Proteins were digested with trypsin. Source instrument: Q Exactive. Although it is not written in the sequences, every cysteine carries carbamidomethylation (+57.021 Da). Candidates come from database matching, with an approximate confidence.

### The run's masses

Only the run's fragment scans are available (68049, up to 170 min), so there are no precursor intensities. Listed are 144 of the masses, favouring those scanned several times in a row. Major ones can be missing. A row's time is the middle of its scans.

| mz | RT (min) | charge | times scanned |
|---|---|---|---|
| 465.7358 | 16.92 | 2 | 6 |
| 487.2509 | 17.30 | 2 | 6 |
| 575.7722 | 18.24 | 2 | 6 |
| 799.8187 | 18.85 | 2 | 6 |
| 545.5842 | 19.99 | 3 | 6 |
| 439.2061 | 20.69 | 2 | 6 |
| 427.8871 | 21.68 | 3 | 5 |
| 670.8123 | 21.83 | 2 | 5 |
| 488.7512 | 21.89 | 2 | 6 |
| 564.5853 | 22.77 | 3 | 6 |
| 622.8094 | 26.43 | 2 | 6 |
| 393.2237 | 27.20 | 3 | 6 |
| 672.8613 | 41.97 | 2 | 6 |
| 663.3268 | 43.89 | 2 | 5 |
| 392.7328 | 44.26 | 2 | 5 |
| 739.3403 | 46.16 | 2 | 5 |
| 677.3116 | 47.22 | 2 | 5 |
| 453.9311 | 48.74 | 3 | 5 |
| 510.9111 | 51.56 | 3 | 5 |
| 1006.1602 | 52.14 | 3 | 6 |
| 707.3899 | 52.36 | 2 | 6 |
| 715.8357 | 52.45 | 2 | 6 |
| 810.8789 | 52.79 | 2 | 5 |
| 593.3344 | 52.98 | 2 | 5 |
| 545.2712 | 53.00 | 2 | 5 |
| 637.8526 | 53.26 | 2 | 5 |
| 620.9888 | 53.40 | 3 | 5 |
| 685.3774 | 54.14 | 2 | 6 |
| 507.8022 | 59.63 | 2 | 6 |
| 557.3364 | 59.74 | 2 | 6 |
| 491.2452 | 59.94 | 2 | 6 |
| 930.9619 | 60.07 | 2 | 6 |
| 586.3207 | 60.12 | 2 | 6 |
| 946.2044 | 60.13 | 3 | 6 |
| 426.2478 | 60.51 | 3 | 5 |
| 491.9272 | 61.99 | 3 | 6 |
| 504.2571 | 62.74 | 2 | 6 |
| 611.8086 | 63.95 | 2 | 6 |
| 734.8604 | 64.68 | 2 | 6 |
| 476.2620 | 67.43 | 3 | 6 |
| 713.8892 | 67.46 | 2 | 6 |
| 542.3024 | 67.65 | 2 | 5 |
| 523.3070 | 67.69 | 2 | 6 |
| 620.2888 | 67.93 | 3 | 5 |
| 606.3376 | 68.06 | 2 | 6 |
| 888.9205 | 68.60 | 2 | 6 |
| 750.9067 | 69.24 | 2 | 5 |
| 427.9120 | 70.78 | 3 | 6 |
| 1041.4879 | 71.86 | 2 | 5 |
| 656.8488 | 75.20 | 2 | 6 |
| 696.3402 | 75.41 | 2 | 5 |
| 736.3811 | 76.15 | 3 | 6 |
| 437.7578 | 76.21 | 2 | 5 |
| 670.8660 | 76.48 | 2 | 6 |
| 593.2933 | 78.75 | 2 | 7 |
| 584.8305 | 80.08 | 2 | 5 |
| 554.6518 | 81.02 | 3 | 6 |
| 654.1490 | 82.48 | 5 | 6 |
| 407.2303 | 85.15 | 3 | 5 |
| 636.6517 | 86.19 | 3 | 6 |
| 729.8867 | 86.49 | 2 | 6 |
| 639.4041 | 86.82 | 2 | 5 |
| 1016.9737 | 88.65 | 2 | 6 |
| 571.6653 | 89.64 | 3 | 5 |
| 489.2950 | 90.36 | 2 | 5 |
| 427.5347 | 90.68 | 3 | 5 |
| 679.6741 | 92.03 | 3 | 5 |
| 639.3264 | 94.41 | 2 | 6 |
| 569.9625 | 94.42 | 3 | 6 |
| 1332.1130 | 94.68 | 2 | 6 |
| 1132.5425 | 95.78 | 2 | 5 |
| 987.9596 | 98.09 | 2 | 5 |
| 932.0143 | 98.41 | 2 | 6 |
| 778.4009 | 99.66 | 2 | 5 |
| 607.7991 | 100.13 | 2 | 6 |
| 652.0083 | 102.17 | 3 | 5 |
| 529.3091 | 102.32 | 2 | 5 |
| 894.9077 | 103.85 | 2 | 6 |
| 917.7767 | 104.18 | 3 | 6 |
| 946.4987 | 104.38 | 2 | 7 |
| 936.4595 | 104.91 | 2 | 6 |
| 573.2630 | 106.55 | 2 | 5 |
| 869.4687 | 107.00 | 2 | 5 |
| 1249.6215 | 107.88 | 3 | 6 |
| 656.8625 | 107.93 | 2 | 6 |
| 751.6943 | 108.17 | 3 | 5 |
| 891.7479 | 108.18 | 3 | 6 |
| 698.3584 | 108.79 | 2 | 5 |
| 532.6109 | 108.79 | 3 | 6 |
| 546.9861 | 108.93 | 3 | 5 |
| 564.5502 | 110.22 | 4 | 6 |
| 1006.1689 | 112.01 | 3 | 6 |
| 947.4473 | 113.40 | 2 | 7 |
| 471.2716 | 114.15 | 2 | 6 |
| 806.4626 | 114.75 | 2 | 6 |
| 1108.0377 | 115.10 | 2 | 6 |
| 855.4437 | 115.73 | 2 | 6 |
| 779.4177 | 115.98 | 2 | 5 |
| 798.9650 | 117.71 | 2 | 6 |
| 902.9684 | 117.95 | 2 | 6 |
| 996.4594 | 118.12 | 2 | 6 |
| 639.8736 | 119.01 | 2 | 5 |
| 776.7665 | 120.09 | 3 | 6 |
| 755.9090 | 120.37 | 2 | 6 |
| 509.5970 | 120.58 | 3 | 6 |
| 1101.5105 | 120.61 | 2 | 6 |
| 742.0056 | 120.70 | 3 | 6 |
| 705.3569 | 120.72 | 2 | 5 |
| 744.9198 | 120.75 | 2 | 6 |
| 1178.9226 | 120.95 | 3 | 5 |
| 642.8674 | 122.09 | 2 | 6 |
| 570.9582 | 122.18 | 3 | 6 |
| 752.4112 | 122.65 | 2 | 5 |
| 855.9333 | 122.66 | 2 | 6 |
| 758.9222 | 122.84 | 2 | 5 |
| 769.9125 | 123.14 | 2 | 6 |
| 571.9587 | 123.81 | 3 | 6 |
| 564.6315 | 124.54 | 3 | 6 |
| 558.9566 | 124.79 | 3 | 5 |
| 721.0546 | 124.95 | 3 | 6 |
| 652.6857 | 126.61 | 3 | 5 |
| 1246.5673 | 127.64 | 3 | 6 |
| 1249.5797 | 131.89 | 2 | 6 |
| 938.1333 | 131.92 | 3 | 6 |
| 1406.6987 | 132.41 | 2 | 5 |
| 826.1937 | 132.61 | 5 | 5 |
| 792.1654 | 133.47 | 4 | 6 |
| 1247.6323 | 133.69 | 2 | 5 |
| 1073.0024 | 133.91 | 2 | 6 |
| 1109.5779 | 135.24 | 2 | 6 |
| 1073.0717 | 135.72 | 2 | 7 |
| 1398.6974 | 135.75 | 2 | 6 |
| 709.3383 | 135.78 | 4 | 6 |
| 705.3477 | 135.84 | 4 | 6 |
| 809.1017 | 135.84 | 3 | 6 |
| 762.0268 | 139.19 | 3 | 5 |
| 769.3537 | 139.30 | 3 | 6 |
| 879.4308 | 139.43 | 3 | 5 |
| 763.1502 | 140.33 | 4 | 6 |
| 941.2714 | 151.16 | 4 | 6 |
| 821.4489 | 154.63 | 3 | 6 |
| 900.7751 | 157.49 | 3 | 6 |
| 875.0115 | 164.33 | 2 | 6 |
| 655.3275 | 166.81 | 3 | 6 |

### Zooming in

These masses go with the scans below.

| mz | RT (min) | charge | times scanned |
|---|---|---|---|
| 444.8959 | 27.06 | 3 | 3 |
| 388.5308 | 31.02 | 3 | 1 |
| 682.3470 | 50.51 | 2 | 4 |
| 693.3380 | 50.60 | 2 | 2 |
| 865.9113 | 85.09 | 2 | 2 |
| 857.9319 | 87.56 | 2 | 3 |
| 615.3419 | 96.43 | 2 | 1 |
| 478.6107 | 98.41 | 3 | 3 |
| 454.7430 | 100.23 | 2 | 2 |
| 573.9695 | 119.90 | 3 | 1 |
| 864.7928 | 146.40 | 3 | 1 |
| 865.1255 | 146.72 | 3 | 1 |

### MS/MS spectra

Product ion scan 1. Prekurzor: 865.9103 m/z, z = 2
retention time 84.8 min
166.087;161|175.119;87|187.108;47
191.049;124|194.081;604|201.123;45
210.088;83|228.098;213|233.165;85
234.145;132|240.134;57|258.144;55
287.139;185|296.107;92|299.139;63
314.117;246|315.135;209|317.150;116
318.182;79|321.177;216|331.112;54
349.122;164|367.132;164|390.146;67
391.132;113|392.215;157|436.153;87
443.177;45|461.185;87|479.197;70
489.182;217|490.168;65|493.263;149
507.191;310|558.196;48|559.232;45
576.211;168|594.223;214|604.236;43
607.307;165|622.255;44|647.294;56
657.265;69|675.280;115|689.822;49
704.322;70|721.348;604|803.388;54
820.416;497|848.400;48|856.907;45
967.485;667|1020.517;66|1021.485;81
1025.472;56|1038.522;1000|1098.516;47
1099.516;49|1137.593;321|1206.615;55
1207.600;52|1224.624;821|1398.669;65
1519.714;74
Fragment assignments: 234.145 y2 +SK; 321.177 y3 +S; 392.215 y4 +A; 493.263 y5 +T; 607.307 y6 +N; 721.348 y7 +N; 820.416 y8 +V; 967.485 y9 +F; 1038.522 y10 +A; 1137.593 y11 +V; 1224.624 y12 +S; 704.322 y7-17; 803.388 y8-17; 1020.517 y10-18; 1206.615 y12-18; 1207.600 y12-17; 856.907 p-18^2; 187.108 internal SV; 240.134 internal SVA-18; 258.144 internal SVA; 318.182 internal VAF
Call: M[Oxidation]KACSVAFVNNTASSK
Estimated probability: 98%
Other contenders: none

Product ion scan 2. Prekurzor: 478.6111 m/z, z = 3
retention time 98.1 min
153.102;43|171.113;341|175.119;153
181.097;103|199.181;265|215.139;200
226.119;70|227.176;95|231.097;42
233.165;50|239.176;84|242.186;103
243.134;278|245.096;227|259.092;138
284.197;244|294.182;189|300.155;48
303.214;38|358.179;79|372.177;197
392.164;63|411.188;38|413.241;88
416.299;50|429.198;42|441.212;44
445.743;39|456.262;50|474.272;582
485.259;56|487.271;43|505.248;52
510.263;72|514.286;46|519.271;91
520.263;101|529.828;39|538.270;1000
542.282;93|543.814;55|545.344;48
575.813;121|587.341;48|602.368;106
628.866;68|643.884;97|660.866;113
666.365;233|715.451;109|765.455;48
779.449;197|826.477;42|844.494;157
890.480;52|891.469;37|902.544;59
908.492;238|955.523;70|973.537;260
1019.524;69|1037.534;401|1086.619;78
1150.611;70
Fragment assignments: 908.492 y8; 660.866 y12^2; 171.113 b2 +LG; 300.155 b3 +E; 413.241 b4 +L; 826.477 b8; 890.480 y8-18; 891.469 y8-17; 445.743 y8-18^2; 153.102 b2-18
Call: LGELLGKDVKM[Dioxidation]AK
Estimated probability: 40%
Other contenders: none

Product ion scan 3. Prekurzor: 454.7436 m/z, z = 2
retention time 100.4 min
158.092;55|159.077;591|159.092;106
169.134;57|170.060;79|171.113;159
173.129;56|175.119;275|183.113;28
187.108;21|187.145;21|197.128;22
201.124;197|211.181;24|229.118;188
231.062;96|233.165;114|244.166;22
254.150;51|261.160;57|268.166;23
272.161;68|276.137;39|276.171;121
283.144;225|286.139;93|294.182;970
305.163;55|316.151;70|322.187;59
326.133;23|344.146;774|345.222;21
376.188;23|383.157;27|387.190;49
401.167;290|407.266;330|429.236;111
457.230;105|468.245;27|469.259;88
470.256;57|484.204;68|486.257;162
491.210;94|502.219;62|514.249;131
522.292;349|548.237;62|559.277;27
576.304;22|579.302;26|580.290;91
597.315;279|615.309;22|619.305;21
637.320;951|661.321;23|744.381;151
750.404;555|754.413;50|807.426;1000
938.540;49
Fragment assignments: 294.182 y2 +FK; 407.266 y3 +L; 522.292 y4 +D; 637.320 y5 +D; 750.404 y6 +L; 807.426 y7 +G; 159.077 b2 +TG; 272.161 b3 +L; 387.190 b4 +D; 502.219 b5 +D; 276.171 y2-18; 619.305 y5-18; 254.150 b3-18; 484.204 b5-18; 244.166 a3; 171.113 internal GL; 201.124 internal LD-28; 229.118 internal LD; 231.062 internal DD; 233.165 internal LF-28; 261.160 internal LF; 286.139 internal GLD; 344.146 internal LDD; 376.188 internal DLF; 401.167 internal GLDD; 457.230 internal LDDL; 491.210 internal DDLF
Call: TGLDDLFK
Estimated probability: 99%
Other contenders: none

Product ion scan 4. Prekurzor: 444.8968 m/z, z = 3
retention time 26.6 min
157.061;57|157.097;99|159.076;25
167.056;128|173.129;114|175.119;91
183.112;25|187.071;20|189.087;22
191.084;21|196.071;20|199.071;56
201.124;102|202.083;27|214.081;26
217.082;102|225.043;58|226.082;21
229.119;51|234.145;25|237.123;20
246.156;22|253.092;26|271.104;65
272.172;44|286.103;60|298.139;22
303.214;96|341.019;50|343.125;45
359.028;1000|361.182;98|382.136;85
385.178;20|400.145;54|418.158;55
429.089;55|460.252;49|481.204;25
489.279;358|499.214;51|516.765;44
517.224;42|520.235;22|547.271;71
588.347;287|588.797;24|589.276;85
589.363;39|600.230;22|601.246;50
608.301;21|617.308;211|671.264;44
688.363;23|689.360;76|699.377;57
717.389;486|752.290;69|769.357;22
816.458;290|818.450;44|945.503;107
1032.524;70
Fragment assignments: 303.214 y2 +RK; 489.279 y4 +GE; 588.347 y5 +V; 717.389 y6 +E; 816.458 y7 +V; 945.503 y8 +E; 1032.524 y9 +S; 516.765 y9^2; 588.797 y11^2 +GS; 617.308 y12^2 +G; 157.097 b2 +VG; 517.224 b6; 699.377 y6-18; 608.301 y12-18^2; 499.214 b6-18; 159.076 internal GE-28; 187.071 internal GE; 189.087 internal SE-28; 199.071 internal SE-18; 201.124 internal EV-28; 202.083 internal GGS; 217.082 internal SE; 229.119 internal EV
Call: VGGSSEVEVGERK
Estimated probability: 99%
Other contenders: none

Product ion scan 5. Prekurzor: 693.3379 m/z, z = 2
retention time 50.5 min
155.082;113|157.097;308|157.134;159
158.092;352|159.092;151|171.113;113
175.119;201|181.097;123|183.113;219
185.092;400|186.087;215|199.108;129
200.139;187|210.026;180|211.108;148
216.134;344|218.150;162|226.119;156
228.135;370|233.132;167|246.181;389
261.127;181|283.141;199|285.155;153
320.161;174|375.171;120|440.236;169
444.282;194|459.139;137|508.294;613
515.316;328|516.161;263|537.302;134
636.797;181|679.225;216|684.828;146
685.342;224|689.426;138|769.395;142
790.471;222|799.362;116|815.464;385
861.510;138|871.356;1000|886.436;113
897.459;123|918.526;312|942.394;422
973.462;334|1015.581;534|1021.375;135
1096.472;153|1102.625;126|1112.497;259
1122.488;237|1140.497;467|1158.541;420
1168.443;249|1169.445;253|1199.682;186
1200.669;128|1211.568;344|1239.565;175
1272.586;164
Fragment assignments: 246.181 y2 +VK; 444.282 y4 +PT; 515.316 y5 +A; 886.436 y8 +FSD[Cation:Na]; 973.462 y9 +S; 1158.541 y11 +GQ; 1272.586 y12 +N; 636.797 y12^2; 228.135 b2 +LN; 285.155 b3 +G; 871.356 b8; 942.394 b9 +A; 1140.497 b11 +PT; 1239.565 b12 +V; 211.108 b2-17; 1122.488 b11-18; 200.139 a2; 1112.497 a11; 1211.568 a12; 684.828 p-17^2
Call: LNGQSFSDAPTVK with a sodium ion in place of a proton (+21.982 Da) (unlocalised)
Estimated probability: 90%
Other contenders: none

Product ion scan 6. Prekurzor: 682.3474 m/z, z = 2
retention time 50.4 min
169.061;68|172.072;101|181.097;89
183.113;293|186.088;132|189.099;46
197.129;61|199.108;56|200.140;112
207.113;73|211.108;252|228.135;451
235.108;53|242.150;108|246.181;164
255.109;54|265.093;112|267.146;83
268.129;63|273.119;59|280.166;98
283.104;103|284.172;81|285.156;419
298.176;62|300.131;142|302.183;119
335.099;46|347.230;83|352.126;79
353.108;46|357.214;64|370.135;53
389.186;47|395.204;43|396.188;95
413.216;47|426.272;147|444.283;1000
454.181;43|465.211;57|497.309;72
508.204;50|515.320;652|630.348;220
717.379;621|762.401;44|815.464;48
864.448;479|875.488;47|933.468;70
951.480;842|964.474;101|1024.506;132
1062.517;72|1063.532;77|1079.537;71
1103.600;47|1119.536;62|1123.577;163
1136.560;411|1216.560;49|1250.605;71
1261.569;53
Against scan 5, the neutral mass is about 21.98 Da lighter. Shared peaks include scan 5's b2, b3, y2, y4 and y5. Shifted by that mass: that scan's y8 to 864.448, y9 to 951.480, y11 to 1136.560, y12 to 1250.605.
Fragment assignments: 246.181 y2 +VK; 347.230 y3 +T; 444.283 y4 +P; 515.320 y5 +A; 630.348 y6 +D; 717.379 y7 +S; 864.448 y8 +F; 951.480 y9 +S; 1079.537 y10 +Q; 1136.560 y11 +G; 1250.605 y12 +N; 228.135 b2 +LN; 285.156 b3 +G; 413.216 b4 +Q; 426.272 y4-18; 497.309 y5-18; 933.468 y9-18; 1062.517 y10-17; 1119.536 y11-17; 211.108 b2-17; 267.146 b3-18; 268.129 b3-17; 395.204 b4-18; 396.188 b4-17; 200.140 a2; 172.072 internal NG; 181.097 internal PT-18; 186.088 internal GQ; 199.108 internal PT; 207.113 internal SF-28; 235.108 internal SF; 255.109 internal GQS-18; 273.119 internal GQS; 280.166 internal PTV-18; 298.176 internal PTV; 300.131 internal NGQ
Call: LNGQSFSDAPTVK
Estimated probability: 99%
Other contenders: none

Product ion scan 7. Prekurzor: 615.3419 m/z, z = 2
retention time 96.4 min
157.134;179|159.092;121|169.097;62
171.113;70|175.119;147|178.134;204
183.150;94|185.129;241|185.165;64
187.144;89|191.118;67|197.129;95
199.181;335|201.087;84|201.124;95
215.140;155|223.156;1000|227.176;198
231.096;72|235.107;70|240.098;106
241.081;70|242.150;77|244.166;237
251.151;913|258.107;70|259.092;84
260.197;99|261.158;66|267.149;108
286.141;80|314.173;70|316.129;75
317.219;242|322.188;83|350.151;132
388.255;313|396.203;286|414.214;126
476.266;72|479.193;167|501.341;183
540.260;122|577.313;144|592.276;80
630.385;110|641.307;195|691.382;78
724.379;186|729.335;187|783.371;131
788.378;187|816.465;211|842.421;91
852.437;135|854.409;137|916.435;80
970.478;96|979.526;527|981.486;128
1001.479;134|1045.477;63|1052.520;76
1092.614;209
Fragment assignments: 260.197 y2 +LK; 317.219 y3 +G; 388.255 y4 +A; 501.341 y5 +I; 630.385 y6 +E; 816.465 y7 +W; 979.526 y8 +Y; 1092.614 y9 +L; 251.151 b2 +HL; 414.214 b3 +Y; 729.335 b5 +WE; 842.421 b6 +I; 970.478 b8 +AG; 396.203 b3-18; 223.156 a2; 157.134 internal IA-28; 171.113 internal GL; 185.129 internal IA; 242.150 internal IAG; 314.173 internal EIA; 316.129 internal WE; 350.151 internal YW; 479.193 internal YWE; 592.276 internal LYWE; 159.092 imm. W
Call: HLYWEIAGLK
Estimated probability: 99%
Other contenders: none

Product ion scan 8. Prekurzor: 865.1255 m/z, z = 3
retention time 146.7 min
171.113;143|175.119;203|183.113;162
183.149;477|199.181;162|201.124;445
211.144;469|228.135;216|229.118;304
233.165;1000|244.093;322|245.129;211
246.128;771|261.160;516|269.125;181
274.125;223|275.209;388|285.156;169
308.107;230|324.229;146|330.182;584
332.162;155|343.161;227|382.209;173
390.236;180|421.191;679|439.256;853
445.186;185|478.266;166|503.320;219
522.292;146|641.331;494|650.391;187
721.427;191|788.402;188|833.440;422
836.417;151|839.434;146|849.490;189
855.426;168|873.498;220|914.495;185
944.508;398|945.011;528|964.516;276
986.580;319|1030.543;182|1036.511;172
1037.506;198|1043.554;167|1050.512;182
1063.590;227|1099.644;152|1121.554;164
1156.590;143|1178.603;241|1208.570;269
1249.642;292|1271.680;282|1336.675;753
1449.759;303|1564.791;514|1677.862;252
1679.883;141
Fragment assignments: none made
Call: unidentified

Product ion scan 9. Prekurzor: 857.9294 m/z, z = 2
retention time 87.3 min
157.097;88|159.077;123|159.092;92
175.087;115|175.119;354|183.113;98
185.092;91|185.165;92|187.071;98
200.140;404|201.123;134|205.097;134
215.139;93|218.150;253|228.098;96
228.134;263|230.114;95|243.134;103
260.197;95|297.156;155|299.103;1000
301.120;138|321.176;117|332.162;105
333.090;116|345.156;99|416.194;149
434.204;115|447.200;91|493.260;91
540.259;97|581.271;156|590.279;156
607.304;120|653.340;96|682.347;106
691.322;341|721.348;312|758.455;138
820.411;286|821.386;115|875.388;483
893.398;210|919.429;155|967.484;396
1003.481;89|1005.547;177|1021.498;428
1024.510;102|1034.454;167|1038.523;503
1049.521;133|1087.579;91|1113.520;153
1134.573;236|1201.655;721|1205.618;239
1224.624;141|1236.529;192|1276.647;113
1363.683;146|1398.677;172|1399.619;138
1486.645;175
Against scan 1, this peptide measures about 15.96 Da lighter. Recurring here: scan 1's y3, y5, y6, y7, y8, y9, y10 and y12.
Fragment assignments: 321.176 y3 +SSK; 493.260 y5 +TA; 607.304 y6 +N; 721.348 y7 +N; 820.411 y8 +V; 967.484 y9 +F; 1038.523 y10 +A; 1224.624 y12 +SV; 590.279 y6-17; 1021.498 y10-17; 447.200 internal KACS
Call: MKACSVAFVNNTASSK
Estimated probability: 98%
Other contenders: none

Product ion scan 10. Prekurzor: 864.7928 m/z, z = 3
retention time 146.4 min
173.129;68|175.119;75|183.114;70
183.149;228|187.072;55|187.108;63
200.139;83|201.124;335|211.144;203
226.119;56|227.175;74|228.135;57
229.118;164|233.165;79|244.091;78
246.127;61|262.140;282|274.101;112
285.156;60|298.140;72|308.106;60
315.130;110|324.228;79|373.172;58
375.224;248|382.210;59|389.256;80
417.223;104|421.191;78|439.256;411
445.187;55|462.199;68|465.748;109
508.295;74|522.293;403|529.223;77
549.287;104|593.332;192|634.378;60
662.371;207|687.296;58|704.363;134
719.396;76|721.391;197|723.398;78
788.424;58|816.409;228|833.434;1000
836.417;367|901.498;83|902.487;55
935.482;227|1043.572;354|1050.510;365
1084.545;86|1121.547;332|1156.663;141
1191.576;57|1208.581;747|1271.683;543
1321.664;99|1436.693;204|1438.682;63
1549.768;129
Fragment assignments: 262.140 y2 +DK; 375.224 y3 +L; 522.293 y4 +F; 593.332 y5 +A; 721.391 y6 +Q; 836.417 y7 +D; 935.482 y8 +V; 1050.510 y9 +D; 1121.547 y10 +A; 1208.581 y11 +S; 1321.664 y12 +I; 1436.693 y13 +D; 1549.768 y14 +L; 389.256 b3 +KLF; 549.287 b4 +C; 662.371 b5 +I; 719.396 b6 +G; 833.434 b7 +N; 417.223 b7^2; 465.748 b8^2 +P; 1043.572 b9 +L; 1156.663 b10 +L; 1271.683 b11 +D; 704.363 y6-17; 816.409 b7-17; 634.378 a5; 173.129 internal IS-28; 183.114 internal IS-18; 183.149 internal PL-28; 187.072 internal AD; 201.124 internal IS; 211.144 internal PL; 227.175 internal LL; 229.118 internal LD; 244.091 internal DQ; 274.101 internal SAD; 285.156 internal IGN; 308.106 internal FC; 315.130 internal DQA; 324.228 internal PLL; 373.172 internal SADV; 382.210 internal IGNP; 421.191 internal LFC; 439.256 internal PLLD; 445.187 internal CIGN; 462.199 internal DQAF
Call: KLFCIGNPLLDISADVDQAFLDK
Estimated probability: 99%
Other contenders: none

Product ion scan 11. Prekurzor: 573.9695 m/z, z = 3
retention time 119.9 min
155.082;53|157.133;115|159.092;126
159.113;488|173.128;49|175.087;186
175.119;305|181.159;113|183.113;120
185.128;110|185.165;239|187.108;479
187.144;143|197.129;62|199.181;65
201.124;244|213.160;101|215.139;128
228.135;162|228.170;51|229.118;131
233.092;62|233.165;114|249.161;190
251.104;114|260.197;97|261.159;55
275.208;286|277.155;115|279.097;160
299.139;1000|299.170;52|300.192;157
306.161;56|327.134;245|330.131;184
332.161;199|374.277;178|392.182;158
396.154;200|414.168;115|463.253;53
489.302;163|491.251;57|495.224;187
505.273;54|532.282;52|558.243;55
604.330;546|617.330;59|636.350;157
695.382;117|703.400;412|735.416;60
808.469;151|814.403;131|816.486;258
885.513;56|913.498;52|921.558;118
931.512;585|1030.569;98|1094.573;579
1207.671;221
Fragment assignments: 275.208 y2 +KK; 374.277 y3 +V; 489.302 y4 +D; 604.330 y5 +D; 703.400 y6 +V; 816.486 y7 +L; 931.512 y8 +D; 1094.573 y9 +Y; 1207.671 y10 +I; 327.134 b2 +YY; 414.168 b3 +S; 913.498 y8-18; 396.154 b3-18; 495.224 b4-18; 299.139 a2; 159.113 internal SV-28; 185.165 internal VI-28; 187.108 internal SV; 201.124 internal DL-28; 213.160 internal VI; 228.170 internal VK; 229.118 internal DL; 233.092 internal YS-18; 249.161 internal IY-28; 251.104 internal YS; 277.155 internal IY; 279.097 internal YD; 300.192 internal SVI; 330.131 internal VDD; 392.182 internal IYD; 463.253 internal YSVI; 491.251 internal VIYD
Call: YYSVIYDLVDDVKK
Estimated probability: 99%
Other contenders: none

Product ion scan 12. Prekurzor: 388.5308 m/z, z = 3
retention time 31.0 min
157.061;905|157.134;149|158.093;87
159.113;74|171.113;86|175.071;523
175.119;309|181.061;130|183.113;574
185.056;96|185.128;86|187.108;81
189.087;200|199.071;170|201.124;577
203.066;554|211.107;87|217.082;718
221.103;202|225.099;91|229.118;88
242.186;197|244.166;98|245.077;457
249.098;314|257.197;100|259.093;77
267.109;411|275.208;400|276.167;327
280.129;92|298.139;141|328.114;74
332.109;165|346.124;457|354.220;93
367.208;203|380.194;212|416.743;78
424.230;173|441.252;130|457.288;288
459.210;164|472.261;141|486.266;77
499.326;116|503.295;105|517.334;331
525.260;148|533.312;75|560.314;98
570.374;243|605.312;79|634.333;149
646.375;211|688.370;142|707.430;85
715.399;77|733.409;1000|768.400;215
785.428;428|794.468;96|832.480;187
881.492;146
Fragment assignments: 275.208 y2 +KK; 517.334 y4 +EL; 646.375 y5 +Q[Deamidated]; 733.409 y6 +S; 367.208 y6^2; 832.480 y7 +V; 416.743 y7^2; 203.066 b2 +SD; 332.109 b3 +E; 257.197 y2-18; 499.326 y4-18; 715.399 y6-18; 472.261 y8-18^2; 185.056 b2-18; 175.071 a2; 328.114 internal SQ[Deamidated]E-18; 346.124 internal SQ[Deamidated]E; 459.210 internal SQ[Deamidated]EL
Call: SDEVSQ[Deamidated]ELKK
Estimated probability: 99%
Other contenders: none

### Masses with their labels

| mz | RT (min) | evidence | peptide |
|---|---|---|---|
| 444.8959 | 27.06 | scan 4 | VGGSSEVEVGERK |
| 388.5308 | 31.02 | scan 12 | SDEVSQ[Deamidated]ELKK |
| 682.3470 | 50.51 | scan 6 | LNGQSFSDAPTVK |
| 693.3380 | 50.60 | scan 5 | LNGQSFSDAPTVK, carrying a sodium ion in place of a proton (+21.982 Da) at an undetermined site |
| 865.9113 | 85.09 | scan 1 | M[Oxidation]KACSVAFVNNTASSK |
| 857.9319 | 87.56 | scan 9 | MKACSVAFVNNTASSK |
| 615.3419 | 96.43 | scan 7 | HLYWEIAGLK |
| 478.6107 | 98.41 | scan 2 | LGELLGKDVKM[Dioxidation]AK (only a guess) |
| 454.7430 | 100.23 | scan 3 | TGLDDLFK |
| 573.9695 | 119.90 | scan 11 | YYSVIYDLVDDVKK |
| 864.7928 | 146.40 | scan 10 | KLFCIGNPLLDISADVDQAFLDK |
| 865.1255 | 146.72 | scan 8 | unknown |